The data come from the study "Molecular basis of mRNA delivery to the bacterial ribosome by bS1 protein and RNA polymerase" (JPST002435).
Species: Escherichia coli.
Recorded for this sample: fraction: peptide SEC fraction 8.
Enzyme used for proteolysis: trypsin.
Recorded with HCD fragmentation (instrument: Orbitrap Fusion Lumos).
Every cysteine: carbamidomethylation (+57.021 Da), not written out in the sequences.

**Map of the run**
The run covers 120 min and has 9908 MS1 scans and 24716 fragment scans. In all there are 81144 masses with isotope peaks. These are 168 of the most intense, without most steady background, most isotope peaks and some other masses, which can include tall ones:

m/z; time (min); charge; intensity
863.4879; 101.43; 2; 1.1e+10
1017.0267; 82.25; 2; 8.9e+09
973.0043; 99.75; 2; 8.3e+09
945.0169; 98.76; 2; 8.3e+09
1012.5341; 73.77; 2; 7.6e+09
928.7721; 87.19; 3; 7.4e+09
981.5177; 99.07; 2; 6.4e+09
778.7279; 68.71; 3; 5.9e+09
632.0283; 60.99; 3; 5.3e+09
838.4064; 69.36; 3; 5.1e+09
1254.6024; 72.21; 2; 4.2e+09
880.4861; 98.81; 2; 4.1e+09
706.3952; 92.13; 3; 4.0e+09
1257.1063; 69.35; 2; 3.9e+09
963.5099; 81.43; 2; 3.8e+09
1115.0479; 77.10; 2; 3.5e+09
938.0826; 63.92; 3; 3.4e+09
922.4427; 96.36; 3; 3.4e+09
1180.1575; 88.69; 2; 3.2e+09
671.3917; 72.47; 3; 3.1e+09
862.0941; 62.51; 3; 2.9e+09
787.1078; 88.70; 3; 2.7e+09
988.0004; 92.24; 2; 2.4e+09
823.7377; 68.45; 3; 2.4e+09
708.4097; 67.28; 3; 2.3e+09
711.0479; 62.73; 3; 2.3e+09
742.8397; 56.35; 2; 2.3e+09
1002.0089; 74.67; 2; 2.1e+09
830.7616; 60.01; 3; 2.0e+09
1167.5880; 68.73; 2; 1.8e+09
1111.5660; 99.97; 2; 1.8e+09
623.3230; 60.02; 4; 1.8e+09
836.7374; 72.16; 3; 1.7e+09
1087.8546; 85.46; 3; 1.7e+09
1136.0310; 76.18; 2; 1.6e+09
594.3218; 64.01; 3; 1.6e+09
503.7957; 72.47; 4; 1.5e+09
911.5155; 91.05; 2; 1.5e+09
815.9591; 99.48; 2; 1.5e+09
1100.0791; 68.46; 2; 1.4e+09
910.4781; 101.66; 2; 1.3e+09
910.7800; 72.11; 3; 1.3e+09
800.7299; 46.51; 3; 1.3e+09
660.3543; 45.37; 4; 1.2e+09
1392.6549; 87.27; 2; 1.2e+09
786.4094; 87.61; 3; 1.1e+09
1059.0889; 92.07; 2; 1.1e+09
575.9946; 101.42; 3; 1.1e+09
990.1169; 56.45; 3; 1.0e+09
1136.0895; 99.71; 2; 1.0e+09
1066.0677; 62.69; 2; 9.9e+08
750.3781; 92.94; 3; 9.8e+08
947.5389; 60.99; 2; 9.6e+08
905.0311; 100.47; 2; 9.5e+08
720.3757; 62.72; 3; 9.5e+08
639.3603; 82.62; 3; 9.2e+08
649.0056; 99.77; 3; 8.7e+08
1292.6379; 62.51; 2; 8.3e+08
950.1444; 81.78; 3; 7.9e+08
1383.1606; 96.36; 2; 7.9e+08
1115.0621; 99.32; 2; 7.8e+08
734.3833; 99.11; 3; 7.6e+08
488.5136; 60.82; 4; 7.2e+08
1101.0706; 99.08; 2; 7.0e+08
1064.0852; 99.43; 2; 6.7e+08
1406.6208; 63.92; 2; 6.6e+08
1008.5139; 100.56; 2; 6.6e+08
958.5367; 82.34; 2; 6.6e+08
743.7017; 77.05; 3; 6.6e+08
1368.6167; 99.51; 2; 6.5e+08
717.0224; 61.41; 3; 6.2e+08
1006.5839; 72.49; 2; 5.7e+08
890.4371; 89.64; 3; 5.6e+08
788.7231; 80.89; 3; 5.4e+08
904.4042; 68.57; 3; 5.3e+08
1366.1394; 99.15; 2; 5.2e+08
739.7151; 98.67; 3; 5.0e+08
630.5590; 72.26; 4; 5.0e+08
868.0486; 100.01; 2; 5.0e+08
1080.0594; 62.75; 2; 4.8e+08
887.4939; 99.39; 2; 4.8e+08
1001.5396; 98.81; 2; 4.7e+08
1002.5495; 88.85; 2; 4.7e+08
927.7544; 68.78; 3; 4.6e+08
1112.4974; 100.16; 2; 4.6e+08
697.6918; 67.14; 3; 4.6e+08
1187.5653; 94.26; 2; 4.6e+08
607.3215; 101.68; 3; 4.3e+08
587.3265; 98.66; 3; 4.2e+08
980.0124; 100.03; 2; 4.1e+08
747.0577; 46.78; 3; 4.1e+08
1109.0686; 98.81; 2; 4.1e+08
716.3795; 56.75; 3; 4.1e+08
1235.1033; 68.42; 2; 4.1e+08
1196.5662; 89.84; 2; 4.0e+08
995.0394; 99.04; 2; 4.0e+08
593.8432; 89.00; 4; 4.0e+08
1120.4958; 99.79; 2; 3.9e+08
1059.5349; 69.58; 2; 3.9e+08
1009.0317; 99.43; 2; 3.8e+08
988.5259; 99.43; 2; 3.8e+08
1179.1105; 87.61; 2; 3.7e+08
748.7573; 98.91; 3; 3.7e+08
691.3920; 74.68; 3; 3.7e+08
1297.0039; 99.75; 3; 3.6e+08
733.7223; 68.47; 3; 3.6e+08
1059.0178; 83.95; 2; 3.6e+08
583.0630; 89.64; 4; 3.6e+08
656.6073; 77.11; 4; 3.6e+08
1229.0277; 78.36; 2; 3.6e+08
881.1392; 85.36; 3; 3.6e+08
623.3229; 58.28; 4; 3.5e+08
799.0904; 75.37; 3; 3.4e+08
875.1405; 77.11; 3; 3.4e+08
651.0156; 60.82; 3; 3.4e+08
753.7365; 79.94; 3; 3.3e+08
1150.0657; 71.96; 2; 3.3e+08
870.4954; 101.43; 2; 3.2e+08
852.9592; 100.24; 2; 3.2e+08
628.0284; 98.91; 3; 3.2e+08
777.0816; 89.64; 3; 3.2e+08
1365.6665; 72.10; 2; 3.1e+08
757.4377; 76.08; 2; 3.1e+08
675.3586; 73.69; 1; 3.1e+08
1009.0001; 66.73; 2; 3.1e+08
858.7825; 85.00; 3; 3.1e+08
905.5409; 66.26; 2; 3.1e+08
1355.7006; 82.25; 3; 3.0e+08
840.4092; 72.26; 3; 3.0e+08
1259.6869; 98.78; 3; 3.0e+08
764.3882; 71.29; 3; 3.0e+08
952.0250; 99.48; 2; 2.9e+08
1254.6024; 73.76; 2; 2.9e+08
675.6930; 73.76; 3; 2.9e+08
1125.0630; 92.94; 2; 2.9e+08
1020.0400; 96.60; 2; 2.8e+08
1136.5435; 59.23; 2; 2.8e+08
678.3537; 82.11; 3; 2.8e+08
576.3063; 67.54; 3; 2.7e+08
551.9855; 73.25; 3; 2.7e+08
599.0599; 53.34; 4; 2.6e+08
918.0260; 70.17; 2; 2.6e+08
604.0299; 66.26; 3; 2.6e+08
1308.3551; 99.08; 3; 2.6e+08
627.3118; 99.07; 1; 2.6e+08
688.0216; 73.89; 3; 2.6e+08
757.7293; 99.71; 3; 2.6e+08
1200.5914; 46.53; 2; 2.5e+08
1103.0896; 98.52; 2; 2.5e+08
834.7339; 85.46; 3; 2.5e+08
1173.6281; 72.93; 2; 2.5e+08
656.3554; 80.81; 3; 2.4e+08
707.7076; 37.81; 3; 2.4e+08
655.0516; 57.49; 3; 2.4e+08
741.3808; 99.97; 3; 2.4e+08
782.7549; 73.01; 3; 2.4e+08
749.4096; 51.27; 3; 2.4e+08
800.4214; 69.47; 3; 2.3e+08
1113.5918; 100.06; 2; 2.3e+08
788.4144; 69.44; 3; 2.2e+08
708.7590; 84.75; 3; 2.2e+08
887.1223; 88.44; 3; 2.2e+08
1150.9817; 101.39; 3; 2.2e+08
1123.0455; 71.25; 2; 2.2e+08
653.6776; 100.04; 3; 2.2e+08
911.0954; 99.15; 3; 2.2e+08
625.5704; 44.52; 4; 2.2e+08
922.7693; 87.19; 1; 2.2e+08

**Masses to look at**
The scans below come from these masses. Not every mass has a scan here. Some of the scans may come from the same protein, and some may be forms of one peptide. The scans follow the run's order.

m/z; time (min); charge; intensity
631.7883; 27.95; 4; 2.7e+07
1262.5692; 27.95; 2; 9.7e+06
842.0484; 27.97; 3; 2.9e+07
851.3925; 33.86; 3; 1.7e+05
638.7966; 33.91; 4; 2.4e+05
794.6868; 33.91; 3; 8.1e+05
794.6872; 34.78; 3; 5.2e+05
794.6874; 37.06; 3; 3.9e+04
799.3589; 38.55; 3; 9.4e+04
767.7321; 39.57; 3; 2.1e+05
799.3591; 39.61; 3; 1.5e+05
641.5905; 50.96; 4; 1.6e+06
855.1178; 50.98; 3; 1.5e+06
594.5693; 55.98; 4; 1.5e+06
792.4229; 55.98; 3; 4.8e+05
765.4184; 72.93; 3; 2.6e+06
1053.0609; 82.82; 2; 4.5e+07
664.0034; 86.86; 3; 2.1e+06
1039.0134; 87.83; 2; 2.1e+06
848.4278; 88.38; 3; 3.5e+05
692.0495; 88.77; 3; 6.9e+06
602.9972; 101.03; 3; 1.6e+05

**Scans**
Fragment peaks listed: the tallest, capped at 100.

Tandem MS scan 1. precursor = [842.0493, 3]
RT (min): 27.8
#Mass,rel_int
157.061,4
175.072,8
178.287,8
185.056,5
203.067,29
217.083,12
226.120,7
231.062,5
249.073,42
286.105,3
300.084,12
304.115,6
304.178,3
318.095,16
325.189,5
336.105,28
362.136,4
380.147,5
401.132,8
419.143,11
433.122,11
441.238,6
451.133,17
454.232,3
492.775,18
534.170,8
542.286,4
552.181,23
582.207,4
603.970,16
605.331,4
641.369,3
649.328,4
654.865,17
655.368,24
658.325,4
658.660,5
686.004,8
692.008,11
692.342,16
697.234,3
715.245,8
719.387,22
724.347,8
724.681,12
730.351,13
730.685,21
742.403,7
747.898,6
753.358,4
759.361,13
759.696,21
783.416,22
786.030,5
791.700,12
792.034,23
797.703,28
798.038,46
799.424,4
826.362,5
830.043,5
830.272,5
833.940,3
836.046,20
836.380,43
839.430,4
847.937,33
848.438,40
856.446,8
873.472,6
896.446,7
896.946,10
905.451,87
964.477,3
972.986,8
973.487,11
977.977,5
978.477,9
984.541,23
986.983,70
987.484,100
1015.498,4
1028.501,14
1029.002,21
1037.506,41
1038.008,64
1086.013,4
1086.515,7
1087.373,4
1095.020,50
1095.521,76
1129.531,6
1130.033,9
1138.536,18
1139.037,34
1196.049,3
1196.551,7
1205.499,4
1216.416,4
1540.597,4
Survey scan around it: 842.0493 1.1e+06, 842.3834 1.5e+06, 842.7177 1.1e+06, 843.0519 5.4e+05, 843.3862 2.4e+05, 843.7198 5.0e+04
Fragment assignments:
- int(DS-CO), 175.072
- int(DS-H2O), 185.056
- int(DS), 203.067
- int(TD), 217.083
- int(PQ), 226.120
- y2-H2O, 231.062
- y2, 249.073
- int(TDS-H2O), 286.105
- int(TDS), 304.115
- b2, 304.178
- y3-H2O, 318.095
- int(PQV), 325.189
- y3, 336.105
- int(DYT-H2O), 362.136
- int(DYT), 380.147
- int(TDSD), 419.143
- y4-H2O, 433.122
- b3, 441.238
- y4, 451.133
- int(PQVE), 454.232
- b9^2, 492.775
- y5-H2O, 534.170
- b4, 542.286
- y5, 552.181
- b11^2, 605.331
- b12^2, 654.865
- b5, 655.368
- y6-H2O, 697.234
- y6, 715.245
- b13^2, 719.387
- b6, 742.403
- b14^2, 747.898
- b15^2, 783.416
- b7, 799.424
- y7, 830.272
- prec-H2O^3, 836.046
- prec-NH3^3, 836.380
- b16^2, 847.937
- b16^2+i, 848.438
- b8, 856.446
- b17-H2O^2, 896.446
- b17-NH3^2, 896.946
- b17^2, 905.451
- b18-H2O^2, 977.977
- b18-NH3^2, 978.477
- b9, 984.541
- b18^2, 986.983
- b18^2+i, 987.484
- b19-H2O^2, 1028.501
- b19-NH3^2, 1029.002
- b19^2, 1037.506
- b19^2+i, 1038.008
- b20-H2O^2, 1086.013
- b20-NH3^2, 1086.515
- y10, 1087.373
- b20^2, 1095.020
- b20^2+i, 1095.521
- b21-H2O^2, 1129.531
- b21-NH3^2, 1130.033
- b21^2, 1138.536
- b21^2+i, 1139.037
- b22^2, 1196.049
- b22^2+i, 1196.551
- y11, 1216.416
- y14, 1540.597
Peptide candidates:
* RFHTLSGGKPQVEGAEDYTDSDD (99%)
Source protein: Macrodomain Ori protein (maoP, P0ADN4)

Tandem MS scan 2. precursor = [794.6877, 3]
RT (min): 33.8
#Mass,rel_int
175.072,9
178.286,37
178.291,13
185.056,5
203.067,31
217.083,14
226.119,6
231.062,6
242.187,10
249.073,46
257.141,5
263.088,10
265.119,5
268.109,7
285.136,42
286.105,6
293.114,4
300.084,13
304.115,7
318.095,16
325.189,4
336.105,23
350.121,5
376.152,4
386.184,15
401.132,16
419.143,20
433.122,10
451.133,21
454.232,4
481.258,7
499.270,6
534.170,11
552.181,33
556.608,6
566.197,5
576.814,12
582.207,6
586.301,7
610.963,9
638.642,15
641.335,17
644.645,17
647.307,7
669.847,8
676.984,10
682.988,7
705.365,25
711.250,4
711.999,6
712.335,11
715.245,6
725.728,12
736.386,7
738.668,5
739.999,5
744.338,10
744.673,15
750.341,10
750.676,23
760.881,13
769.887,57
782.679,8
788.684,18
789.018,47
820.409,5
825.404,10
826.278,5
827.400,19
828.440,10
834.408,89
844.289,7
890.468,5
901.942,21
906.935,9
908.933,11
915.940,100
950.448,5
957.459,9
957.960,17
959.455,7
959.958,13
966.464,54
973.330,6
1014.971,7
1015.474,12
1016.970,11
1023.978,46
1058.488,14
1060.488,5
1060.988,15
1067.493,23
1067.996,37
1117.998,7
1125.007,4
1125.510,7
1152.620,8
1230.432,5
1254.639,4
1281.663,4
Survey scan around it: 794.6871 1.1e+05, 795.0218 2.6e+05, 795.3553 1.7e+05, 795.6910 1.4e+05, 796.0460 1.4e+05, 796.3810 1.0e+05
Fragment assignments: -
Peptide candidates: none found

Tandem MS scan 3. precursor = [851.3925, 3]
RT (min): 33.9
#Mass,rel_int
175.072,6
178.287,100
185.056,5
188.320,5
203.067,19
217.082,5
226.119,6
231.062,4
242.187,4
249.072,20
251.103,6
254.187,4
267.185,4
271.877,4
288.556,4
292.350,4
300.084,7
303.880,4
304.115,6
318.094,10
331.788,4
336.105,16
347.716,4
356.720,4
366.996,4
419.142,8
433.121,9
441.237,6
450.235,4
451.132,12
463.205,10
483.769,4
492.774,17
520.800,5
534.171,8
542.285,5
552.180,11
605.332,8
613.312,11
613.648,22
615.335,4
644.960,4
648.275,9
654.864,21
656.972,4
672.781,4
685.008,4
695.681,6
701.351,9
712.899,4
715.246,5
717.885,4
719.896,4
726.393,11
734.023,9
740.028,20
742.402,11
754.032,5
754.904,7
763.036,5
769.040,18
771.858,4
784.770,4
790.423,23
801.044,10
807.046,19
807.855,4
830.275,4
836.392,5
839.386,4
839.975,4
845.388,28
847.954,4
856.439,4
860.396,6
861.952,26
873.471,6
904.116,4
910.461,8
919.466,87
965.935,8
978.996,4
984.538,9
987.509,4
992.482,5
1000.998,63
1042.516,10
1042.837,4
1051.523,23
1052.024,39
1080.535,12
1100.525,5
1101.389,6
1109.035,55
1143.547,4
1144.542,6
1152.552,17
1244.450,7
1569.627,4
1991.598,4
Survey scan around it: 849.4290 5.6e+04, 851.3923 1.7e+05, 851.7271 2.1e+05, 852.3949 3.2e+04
Compared with scan 1, this peptide measures about 28.03 Da heavier. The peaks in common include scan 1's b11^2, b12^2, y2, y3, y4, y5, y6 and y7. Shifted by that mass, divided by the ion's charge: scan 1's b16^2 to 861.952, b17^2 to 919.466, b18^2 to 1000.998, b19^2 to 1051.523, b20^2 to 1109.035.
Fragment assignments:
- int(DS-CO), 175.072
- int(DS-H2O), 185.056
- int(DS), 203.067
- int(TD), 217.082
- int(PQ), 226.119
- y2-H2O, 231.062
- y2, 249.072
- int(TDS), 304.115
- y3-H2O, 318.094
- y3, 336.105
- int(TDSD), 419.142
- y4-H2O, 433.121
- b3, 441.237
- y4, 451.132
- b9-H2O^2, 483.769
- b9^2, 492.774
- y5-H2O, 534.171
- b4, 542.285
- y5, 552.180
- b11^2, 605.332
- b12^2, 654.864
- y6, 715.246
- b13-NH3^2, 717.885
- b13^2, 726.393
- b6, 742.402
- b14^2, 754.904
- b15^2, 790.423
- y7, 830.275
- prec-H2O^3, 845.388
- b8, 856.439
- b16^2, 861.952
- b17-H2O^2, 910.461
- b17^2, 919.466
- b9, 984.538
- b18-NH3^2, 992.482
- b18^2, 1000.998
- b19-H2O^2, 1042.516
- b19^2, 1051.523
- b19^2+i, 1052.024
- b20-NH3^2, 1100.525
- y10, 1101.389
- b20^2, 1109.035
- b21-H2O^2, 1143.547
- b21^2, 1152.552
- y11, 1244.450
Peptide candidates:
* RFHTLSGGKPQVE[Methyl]GAE[Methyl]DYTDSDD (90%)
Source protein: Macrodomain Ori protein (maoP, P0ADN4)

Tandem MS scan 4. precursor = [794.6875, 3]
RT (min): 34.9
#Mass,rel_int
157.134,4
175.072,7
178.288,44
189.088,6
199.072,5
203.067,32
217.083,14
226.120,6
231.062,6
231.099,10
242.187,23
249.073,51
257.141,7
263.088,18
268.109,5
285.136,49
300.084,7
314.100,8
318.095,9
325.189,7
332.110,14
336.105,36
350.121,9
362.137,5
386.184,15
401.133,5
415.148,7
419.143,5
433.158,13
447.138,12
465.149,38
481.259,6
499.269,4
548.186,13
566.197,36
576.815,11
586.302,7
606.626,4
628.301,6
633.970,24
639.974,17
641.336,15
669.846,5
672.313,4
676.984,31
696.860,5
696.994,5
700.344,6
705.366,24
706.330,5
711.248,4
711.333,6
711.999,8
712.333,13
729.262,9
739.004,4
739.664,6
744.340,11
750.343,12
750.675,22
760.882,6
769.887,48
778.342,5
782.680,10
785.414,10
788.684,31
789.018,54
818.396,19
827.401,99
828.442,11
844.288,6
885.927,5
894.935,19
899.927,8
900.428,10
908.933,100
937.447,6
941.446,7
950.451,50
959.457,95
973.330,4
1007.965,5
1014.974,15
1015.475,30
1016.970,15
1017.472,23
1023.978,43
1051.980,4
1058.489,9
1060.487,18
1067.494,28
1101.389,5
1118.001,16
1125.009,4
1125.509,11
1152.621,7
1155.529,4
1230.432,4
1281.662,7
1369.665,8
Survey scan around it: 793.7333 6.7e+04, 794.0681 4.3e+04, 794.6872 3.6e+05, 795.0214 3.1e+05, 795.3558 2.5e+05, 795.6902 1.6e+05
Fragment assignments: -
Peptide candidates: unknown

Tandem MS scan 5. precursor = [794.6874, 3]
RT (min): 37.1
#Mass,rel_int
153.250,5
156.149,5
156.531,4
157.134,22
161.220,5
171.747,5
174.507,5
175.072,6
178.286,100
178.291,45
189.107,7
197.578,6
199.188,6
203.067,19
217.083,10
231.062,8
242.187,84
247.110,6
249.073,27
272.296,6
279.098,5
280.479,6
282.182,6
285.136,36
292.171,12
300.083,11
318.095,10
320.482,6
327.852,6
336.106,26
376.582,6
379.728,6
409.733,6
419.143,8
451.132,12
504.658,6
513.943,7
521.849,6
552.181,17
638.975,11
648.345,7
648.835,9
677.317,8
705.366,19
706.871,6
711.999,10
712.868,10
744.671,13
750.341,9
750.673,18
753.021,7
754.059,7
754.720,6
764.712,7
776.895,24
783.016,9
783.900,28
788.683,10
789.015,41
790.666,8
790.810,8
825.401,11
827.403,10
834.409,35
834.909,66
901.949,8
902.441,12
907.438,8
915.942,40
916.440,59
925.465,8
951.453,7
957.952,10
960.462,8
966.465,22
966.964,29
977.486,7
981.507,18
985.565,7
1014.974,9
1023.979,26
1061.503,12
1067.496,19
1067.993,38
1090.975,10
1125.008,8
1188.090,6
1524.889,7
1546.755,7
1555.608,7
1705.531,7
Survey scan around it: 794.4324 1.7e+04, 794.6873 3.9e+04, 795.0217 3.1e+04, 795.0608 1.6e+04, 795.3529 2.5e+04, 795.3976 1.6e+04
Fragment assignments:
- y2-H2O, 231.062
- y2, 249.073
- b2, 285.136
- y3-H2O, 318.095
- y3, 336.106
- int(TDSD), 419.143
- y4, 451.132
- y5, 552.181
- b14^2, 705.366
- b15^2, 776.895
- prec-H2O^3, 788.683
- prec-NH3^3, 789.015
- b16-H2O^2, 825.401
- b16^2, 834.409
- b16^2+i, 834.909
- b17^2, 915.942
- b17^2+i, 916.440
- b18-NH3^2, 957.952
- b18^2, 966.465
- b18^2+i, 966.964
- b19-H2O^2, 1014.974
- b19^2, 1023.979
- b20^2, 1067.496
- b20^2+i, 1067.993
- b21^2, 1125.008
Peptide candidates:
* FHTLSGGKPQVEGAE[Methyl]DYTDSDD (25%)
* FHTLSGGKPQVE[Methyl]GAEDYTDSDD (10%)
Source protein: Macrodomain Ori protein (maoP, P0ADN4), if the peptide is right

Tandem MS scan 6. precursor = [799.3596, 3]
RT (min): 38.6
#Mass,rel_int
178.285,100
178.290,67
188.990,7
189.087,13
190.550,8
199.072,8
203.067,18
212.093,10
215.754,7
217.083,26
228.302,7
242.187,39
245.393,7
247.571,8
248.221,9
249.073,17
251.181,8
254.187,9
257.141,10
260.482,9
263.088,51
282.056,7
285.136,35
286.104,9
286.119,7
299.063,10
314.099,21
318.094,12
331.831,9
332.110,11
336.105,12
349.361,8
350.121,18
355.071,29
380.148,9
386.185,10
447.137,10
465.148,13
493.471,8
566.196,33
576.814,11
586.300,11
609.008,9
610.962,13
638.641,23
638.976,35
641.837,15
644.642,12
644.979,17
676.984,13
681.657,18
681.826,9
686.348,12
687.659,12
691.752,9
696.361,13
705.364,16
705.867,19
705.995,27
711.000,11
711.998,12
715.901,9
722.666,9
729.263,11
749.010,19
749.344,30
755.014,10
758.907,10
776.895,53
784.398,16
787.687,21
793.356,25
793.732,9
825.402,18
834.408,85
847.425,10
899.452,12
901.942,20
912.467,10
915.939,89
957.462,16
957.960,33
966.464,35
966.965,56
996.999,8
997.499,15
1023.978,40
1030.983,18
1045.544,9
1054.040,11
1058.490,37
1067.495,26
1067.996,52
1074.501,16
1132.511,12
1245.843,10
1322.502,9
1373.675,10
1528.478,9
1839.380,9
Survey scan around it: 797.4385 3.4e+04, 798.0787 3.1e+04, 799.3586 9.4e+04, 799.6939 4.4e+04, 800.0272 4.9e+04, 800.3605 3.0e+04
Fragment assignments: -
Peptide candidates: unidentified

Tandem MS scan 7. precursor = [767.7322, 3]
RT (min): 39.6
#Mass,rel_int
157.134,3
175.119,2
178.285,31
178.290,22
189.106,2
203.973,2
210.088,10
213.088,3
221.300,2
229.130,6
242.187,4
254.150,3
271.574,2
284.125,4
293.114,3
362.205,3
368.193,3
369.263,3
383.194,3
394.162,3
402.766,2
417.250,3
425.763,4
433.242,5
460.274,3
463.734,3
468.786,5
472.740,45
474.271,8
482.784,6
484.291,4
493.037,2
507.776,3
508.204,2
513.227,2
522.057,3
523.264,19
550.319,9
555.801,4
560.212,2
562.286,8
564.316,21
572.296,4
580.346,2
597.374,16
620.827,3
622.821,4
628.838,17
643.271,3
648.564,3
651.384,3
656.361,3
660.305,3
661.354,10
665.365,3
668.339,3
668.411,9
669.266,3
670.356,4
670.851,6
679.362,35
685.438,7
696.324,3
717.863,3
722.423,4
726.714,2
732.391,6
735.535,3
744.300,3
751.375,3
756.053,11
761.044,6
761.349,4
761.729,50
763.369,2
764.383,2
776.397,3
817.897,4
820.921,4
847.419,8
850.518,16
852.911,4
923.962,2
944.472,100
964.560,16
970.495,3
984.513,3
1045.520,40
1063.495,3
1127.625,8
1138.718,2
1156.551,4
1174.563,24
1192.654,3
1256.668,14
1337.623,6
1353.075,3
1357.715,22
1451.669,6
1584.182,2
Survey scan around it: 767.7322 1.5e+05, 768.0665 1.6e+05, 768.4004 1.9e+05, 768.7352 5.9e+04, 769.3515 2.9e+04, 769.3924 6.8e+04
Fragment assignments: -
Peptide candidates: unassigned

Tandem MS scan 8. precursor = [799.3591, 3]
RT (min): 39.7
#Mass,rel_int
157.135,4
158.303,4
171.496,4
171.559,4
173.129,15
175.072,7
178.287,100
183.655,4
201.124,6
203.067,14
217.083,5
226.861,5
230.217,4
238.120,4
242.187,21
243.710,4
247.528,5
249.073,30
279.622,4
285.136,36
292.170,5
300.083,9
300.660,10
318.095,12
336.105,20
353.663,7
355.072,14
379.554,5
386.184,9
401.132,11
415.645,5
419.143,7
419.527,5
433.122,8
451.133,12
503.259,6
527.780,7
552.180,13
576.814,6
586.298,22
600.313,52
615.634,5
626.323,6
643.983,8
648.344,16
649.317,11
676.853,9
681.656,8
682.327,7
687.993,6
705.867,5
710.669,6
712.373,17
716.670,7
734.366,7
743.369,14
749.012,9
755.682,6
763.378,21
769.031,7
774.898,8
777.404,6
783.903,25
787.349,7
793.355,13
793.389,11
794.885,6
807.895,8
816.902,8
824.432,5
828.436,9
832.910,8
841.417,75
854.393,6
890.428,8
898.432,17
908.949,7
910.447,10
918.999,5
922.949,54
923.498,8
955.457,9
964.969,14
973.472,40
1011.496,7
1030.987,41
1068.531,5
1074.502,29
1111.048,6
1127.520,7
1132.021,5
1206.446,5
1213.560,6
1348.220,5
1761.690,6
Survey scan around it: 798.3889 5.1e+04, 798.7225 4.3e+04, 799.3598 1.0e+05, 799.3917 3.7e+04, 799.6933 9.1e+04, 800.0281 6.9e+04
Against scan 3, this peptide measures about 156.10 Da lighter. Recurring here: that scan's y2, y3, y4 and y5. Moved by the same mass, divided by the ion's charge: that scan's b3 to 285.136 (b2 here), b4 to 386.184 (b3 here), b6 to 586.298 (b5 here), b9 to 828.436 (b8 here), b12^2 to 576.814 (b11^2 here).
Fragment assignments:
- int(LS-CO), 173.129
- int(DS-CO), 175.072
- int(LS), 201.124
- int(DS), 203.067
- int(TD), 217.083
- y2, 249.073
- b2, 285.136
- y3-H2O, 318.095
- y3, 336.105
- b3, 386.184
- int(TDSD), 419.143
- y4-H2O, 433.122
- y4, 451.133
- y5, 552.180
- b11^2, 576.814
- b5, 586.298
- b12^2, 648.344
- b13^2, 676.853
- b14^2, 712.373
- b15-H2O^2, 774.898
- b15^2, 783.903
- prec-H2O^3, 793.355
- b8, 828.436
- b16-NH3^2, 832.910
- b16^2, 841.417
- b17^2, 922.949
- b18^2, 973.472
- b19^2, 1030.987
- b20^2, 1074.502
- b21^2, 1132.021
Peptide candidates:
* FHTLSGGKPQVE[Methyl]GAE[Methyl]DYTDSDD (85%)
Source protein: Macrodomain Ori protein (maoP, P0ADN4)

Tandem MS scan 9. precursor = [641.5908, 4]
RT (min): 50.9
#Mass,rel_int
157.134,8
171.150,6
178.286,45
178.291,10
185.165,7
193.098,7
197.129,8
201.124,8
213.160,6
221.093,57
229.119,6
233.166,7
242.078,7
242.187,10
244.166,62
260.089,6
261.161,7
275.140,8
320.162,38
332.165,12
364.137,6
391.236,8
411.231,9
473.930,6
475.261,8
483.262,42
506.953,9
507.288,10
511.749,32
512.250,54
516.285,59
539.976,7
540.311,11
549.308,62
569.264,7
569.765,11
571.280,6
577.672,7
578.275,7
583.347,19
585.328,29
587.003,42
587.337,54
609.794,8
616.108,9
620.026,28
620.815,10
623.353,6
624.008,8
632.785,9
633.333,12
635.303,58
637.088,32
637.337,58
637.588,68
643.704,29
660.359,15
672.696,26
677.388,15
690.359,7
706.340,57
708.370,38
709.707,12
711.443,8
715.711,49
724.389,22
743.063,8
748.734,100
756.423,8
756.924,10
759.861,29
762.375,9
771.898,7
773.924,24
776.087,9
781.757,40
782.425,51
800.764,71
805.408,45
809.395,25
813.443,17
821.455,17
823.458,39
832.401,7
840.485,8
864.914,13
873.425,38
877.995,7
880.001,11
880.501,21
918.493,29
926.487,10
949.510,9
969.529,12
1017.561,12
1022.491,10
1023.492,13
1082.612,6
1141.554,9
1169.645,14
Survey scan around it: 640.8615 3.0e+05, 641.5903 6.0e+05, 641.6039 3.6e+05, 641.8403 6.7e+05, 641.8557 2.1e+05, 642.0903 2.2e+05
Fragment assignments:
- a2, 193.098
- b2, 221.093
- y2, 244.166
- b3, 320.162
- y5, 583.347
- y10^2, 585.328
- prec-H2O^4, 637.088
- prec-NH3^4, 637.337
- prec-NH3^4+i, 637.588
- y18^3, 672.696
- y12^2, 677.388
- y6, 711.443
- y19^3, 715.711
- y20^3, 748.734
- y14^2, 756.423
- y14^2+i, 756.924
- y21^3, 781.757
- y22^3, 800.764
- y15^2, 813.443
- y7-NH3, 823.458
- y7, 840.485
- y17-NH3^2, 926.487
- y8, 969.529
- y9, 1082.612
- y10, 1169.645
Peptide candidates:
* YGVVEFDKNGTAISLEEKPLEPK (99%)
Source protein: Glucose-1-phosphate thymidylyltransferase 1 (rfbA, P37744)
Apparently also in the isolation window: LHALESGIQVDYVQETVEEHAAK, 4+, precursor 642.33. Ions: b7 708.370, b8 821.455, b9 949.510, y10 1141.554

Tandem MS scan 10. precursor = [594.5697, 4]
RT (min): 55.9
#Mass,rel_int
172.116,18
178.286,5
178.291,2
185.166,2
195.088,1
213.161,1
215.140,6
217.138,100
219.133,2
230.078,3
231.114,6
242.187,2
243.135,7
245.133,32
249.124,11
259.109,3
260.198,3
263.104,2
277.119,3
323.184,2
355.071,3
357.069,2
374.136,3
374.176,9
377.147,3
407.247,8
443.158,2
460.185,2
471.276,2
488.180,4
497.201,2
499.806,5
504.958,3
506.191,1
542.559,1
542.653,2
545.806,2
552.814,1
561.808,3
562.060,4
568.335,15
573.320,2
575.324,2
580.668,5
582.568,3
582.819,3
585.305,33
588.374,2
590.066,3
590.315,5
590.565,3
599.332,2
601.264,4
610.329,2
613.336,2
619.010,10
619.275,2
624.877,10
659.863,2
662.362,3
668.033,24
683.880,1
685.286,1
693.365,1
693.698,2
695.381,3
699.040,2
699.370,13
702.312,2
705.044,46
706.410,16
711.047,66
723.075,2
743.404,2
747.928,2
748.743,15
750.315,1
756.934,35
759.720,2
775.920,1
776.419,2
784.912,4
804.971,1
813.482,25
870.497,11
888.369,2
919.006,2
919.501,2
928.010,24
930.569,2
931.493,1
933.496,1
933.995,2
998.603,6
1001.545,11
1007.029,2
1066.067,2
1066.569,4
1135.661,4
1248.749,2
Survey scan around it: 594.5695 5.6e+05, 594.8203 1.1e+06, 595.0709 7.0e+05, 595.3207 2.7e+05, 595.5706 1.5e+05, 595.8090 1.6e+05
Fragment assignments:
- int(HG), 195.088
- int(LT), 215.140
- a2, 217.138
- int(DN), 230.078
- y2-H2O, 242.187
- int(IE), 243.135
- b2, 245.133
- int(EF-CO), 249.124
- int(EF-H2O), 259.109
- y2, 260.198
- int(FD), 263.104
- int(EF), 277.119
- int(HGK), 323.184
- b3, 374.176
- int(FDN), 377.147
- y8^2, 407.247
- y13^3, 471.276
- y10^2, 499.806
- y14^3, 504.958
- int(EFDN), 506.191
- y15^3, 542.653
- y20^4, 561.808
- y20^4+i, 562.060
- y11^2, 568.335
- y16^3, 580.668
- y6, 588.374
- prec-H2O^4, 590.066
- prec-NH3^4, 590.315
- prec-NH3^4+i, 590.565
- y17^3, 619.010
- y12^2, 624.877
- y18^3, 668.033
- y13^2, 706.410
- y19^3, 711.047
- y14-H2O^2, 747.928
- y20^3, 748.743
- b6, 750.315
- y14^2, 756.934
- y8, 813.482
- y16^2, 870.497
- y17-H2O^2, 919.006
- y17-NH3^2, 919.501
- y17^2, 928.010
- y10, 998.603
- y18^2, 1001.545
- y19^2, 1066.067
- y19^2+i, 1066.569
- y11, 1135.661
- y12, 1248.749
Peptide candidates:
* MIEFDNLTYLHGKPQGTGLLK (99%)
Source protein: tRNA pseudouridine synthase D (truD, Q57261)

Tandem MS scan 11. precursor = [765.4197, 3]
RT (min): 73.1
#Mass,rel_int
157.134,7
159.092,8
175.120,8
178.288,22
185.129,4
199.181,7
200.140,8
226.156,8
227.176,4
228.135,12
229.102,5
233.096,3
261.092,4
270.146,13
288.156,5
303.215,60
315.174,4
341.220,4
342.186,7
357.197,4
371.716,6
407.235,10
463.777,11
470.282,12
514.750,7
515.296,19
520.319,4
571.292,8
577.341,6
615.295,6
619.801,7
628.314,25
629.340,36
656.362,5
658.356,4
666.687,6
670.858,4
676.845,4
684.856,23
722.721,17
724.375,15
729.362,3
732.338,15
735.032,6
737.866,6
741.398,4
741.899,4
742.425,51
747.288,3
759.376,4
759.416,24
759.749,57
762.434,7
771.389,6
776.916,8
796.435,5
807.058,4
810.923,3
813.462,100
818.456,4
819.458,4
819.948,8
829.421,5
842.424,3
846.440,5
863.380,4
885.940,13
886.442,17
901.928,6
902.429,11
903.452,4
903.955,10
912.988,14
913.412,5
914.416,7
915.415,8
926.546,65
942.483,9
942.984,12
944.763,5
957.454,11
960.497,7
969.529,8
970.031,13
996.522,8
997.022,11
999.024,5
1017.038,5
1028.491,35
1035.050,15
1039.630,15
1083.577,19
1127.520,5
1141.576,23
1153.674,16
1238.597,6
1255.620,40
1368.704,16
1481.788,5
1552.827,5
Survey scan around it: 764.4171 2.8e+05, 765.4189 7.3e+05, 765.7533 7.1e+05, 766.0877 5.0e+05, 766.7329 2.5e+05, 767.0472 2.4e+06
Fragment assignments:
- int(AL-CO), 157.134
- W immonium, 159.092
- y1, 175.120
- int(AL), 185.129
- int(LL-CO), 199.181
- int(LN-CO), 200.140
- b2, 226.156
- int(LL), 227.176
- int(LN), 228.135
- int(PM), 229.102
- y2, 303.215
- y5^2, 315.174
- int(LNL), 341.220
- int(PML), 342.186
- b3, 357.197
- y6^2, 371.716
- y7^2, 407.235
- y8^2, 463.777
- b4, 470.282
- b9^2, 514.750
- y4, 515.296
- y9^2, 520.319
- b10^2, 571.292
- y10^2, 577.341
- b11-NH3^2, 619.801
- b11^2, 628.314
- y5, 629.340
- b5, 656.362
- b12^2, 684.856
- y19^3, 722.721
- b13^2, 741.398
- b13^2+i, 741.899
- y6, 742.425
- prec-H2O^3, 759.416
- prec-NH3^3, 759.749
- y14^2, 762.434
- b6, 771.389
- b14^2, 776.916
- y7-NH3, 796.435
- y7, 813.462
- y15^2, 819.948
- b7, 842.424
- y16^2, 912.988
- y8, 926.546
- b8, 957.454
- y17^2, 969.529
- y17^2+i, 970.031
- b18^2, 996.522
- b18^2+i, 997.022
- b9, 1028.491
- y18^2, 1035.050
- y9, 1039.630
- y19^2, 1083.577
- b10, 1141.576
- y10, 1153.674
- b11-NH3, 1238.597
- b11, 1255.620
- b12, 1368.704
- b13, 1481.788
- b14, 1552.827
Peptide candidates:
* KPMLWDADALNLLAINPDKR (99%)
Source protein: Bifunctional NAD(P)H-hydrate repair enzyme Nnr (nnr, P31806)

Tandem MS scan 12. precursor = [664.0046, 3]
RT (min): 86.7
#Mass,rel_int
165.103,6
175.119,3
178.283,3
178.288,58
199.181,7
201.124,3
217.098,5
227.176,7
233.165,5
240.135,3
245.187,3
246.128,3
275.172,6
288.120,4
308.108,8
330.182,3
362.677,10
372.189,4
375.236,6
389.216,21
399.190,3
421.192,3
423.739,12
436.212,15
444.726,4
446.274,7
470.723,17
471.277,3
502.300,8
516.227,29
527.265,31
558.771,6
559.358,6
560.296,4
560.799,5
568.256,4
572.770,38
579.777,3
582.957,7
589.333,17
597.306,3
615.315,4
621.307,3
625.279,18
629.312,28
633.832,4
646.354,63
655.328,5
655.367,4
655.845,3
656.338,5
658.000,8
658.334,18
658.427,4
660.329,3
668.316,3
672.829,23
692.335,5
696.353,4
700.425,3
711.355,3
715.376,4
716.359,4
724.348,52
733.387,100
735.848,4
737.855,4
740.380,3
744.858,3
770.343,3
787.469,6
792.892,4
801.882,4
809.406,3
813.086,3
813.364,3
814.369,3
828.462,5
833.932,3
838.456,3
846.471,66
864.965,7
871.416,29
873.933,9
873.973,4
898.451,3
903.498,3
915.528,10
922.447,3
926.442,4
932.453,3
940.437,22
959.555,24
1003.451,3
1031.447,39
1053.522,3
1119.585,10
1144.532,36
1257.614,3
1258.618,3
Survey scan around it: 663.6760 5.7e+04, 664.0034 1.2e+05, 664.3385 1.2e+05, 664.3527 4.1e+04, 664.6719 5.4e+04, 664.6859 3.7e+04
Fragment assignments:
- int(IL-CO), 199.181
- int(LS), 201.124
- int(IL), 227.176
- y2, 275.172
- int(FC), 308.108
- b7^2, 362.677
- y3-NH3, 372.189
- y3, 389.216
- int(FCI), 421.192
- y8^2, 423.739
- b8^2, 436.212
- y9-H2O^2, 471.277
- y4, 502.300
- b9^2, 516.227
- y10^2, 560.296
- y10^2+i, 560.799
- b5, 568.256
- b10^2, 572.770
- y5, 589.333
- b6, 625.279
- b11^2, 629.312
- y11^2, 633.832
- y6, 646.354
- prec-H2O^3, 658.000
- prec-NH3^3, 658.334
- b12^2, 672.829
- b13-H2O^2, 692.335
- a7, 696.353
- y7-H2O, 715.376
- y7-NH3, 716.359
- b7, 724.348
- y7, 733.387
- b14-H2O^2, 735.848
- b14^2, 744.858
- y8-H2O, 828.462
- y15^2, 833.932
- y8, 846.471
- b8, 871.416
- b17^2, 922.447
- y9, 959.555
- a9, 1003.451
- b9, 1031.447
- y10, 1119.585
- b10, 1144.532
- b11, 1257.614
- b11+i, 1258.618
Peptide candidates:
* HADLMGVFCILSGSLNQK (99%)
Source protein: Phosphoserine phosphatase (serB, P0AGB1)

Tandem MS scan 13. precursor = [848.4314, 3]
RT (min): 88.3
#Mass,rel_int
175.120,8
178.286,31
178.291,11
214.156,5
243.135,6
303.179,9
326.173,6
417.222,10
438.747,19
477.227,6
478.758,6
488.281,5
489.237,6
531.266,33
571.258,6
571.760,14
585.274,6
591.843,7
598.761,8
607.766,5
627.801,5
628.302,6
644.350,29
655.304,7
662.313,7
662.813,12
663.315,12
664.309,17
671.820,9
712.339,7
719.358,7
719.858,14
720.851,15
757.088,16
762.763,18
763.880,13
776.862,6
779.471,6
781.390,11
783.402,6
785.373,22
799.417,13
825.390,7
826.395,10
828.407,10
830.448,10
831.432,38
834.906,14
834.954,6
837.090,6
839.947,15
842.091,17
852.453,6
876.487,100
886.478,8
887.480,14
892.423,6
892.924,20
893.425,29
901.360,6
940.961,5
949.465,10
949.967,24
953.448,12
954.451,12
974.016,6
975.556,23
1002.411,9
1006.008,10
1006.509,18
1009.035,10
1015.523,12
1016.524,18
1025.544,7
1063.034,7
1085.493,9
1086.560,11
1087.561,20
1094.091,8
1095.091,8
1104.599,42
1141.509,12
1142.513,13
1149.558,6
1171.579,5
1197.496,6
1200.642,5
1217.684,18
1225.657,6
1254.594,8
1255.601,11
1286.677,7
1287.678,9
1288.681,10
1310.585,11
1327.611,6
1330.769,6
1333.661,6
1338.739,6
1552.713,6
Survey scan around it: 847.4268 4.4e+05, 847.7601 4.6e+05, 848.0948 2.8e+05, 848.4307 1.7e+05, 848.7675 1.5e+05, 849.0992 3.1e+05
Fragment assignments:
- y1, 175.120
- y3, 303.179
- y4, 417.222
- b9^2, 477.227
- y5, 531.266
- b11^2, 571.258
- b11^2+i, 571.760
- b12^2, 627.801
- b12^2+i, 628.302
- y6, 644.350
- b13-H2O^2, 662.313
- b13-H2O^2+i, 662.813
- b13-H2O^2+2i, 663.315
- b8, 825.390
- b8+i, 826.395
- y8, 886.478
- y8+i, 887.480
- b17^2, 892.423
- b17^2+i, 892.924
- b17^2+2i, 893.425
- y18-NH3^2, 949.967
- b9, 953.448
- b9+i, 954.451
- y9, 1015.523
- y9+i, 1016.524
- y10, 1086.560
- y10+i, 1087.561
- b11, 1141.509
- b11+i, 1142.513
- b12, 1254.594
- b12+i, 1255.601
- y12, 1286.677
- y12+i, 1287.678
- y12+2i, 1288.681
Peptide candidates:
* RGAPQDAEQMGISLAEELLNNGAR picked at isotope +3 (99%)
Source protein: Porphobilinogen deaminase (hemC, Q8XAP3)

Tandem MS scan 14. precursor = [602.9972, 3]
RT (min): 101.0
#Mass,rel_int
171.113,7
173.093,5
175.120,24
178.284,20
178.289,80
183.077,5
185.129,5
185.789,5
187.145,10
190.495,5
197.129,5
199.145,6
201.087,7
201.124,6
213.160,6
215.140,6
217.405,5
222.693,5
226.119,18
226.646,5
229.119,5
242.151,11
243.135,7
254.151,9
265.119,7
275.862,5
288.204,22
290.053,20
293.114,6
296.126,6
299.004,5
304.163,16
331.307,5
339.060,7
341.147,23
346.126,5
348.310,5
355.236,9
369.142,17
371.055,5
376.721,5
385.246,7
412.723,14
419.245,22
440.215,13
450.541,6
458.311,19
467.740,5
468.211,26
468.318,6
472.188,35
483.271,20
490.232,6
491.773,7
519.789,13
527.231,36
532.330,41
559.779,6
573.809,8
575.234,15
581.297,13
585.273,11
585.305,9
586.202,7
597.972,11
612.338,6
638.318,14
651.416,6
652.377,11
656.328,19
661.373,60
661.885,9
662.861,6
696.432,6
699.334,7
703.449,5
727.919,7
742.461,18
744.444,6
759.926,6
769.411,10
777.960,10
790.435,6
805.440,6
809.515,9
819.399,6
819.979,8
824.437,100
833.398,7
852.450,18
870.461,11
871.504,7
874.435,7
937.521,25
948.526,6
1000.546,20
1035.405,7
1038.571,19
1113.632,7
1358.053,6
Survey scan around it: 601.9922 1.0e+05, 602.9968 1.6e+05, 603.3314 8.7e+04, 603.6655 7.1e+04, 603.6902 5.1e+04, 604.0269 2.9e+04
Fragment assignments:
- a2, 173.093
- y1, 175.120
- b2-H2O, 183.077
- b2, 201.087
- y2, 288.204
- b4-H2O, 369.142
- int(LGLT), 385.246
- y6^2, 412.723
- y3, 419.245
- b5-H2O, 468.211
- y8^2, 519.789
- y4, 532.330
- b6-H2O, 581.297
- b7-H2O, 638.318
- y11-H2O^2, 652.377
- b7, 656.328
- y5, 661.373
- b8, 769.411
- y6, 824.437
- b9-H2O, 852.450
- b9, 870.461
- y7, 937.521
- y8, 1038.571
Peptide candidates:
* EAADVLGLTLYELMLR (99%)
Source protein: Bifunctional NAD(P)H-hydrate repair enzyme Nnr (nnr, P31806)
Apparently also in the isolation window: GLALLDLIEEGNLGLIR, 3+, precursor 603.69. Ions: b2 171.113, b3 242.151, b4 355.236, y4 458.311, b5 468.318, b7 696.432, y7 742.461, b8 809.515, y8 871.504, y9 1000.546, y10 1113.632

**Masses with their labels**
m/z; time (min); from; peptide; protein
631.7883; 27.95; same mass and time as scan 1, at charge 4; RFHTLSGGKPQVEGAEDYTDSDD; maoP
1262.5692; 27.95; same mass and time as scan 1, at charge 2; RFHTLSGGKPQVEGAEDYTDSDD; maoP
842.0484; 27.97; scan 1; RFHTLSGGKPQVEGAEDYTDSDD; maoP
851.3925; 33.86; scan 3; RFHTLSGGKPQVE[Methyl]GAE[Methyl]DYTDSDD; maoP
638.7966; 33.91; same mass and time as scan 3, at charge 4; RFHTLSGGKPQVE[Methyl]GAE[Methyl]DYTDSDD; maoP
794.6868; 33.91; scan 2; unlabelled; -
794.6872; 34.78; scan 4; unlabelled; -
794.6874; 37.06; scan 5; FHTLSGGKPQVEGAE[Methyl]DYTDSDD (only a guess); maoP, if the peptide is right
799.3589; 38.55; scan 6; unlabelled; -
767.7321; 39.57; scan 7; unlabelled; -
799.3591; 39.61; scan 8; FHTLSGGKPQVE[Methyl]GAE[Methyl]DYTDSDD; maoP
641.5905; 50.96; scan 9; YGVVEFDKNGTAISLEEKPLEPK; rfbA
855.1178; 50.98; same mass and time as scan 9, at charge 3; YGVVEFDKNGTAISLEEKPLEPK; rfbA
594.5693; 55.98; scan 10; MIEFDNLTYLHGKPQGTGLLK; truD
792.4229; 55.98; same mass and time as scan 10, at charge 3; MIEFDNLTYLHGKPQGTGLLK; truD
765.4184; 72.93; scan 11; KPMLWDADALNLLAINPDKR; nnr
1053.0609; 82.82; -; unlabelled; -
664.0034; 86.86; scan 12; HADLMGVFCILSGSLNQK; serB
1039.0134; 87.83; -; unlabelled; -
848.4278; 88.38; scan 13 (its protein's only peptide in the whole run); RGAPQDAEQMGISLAEELLNNGAR picked at isotope +3; hemC (rests on one peptide)
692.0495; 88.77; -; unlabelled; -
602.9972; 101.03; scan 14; EAADVLGLTLYELMLR; nnr

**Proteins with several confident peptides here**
- Scans 1, 3 and 8: 2 peptides of Macrodomain Ori protein (maoP, P0ADN4). These scans cover residues 90-112 of its 112 residues. Scan 5 may belong here too.
- Scans 11 and 14: 2 peptides of Bifunctional NAD(P)H-hydrate repair enzyme Nnr (nnr, P31806). These scans cover residues 29-44 and 348-367 of its 515 residues.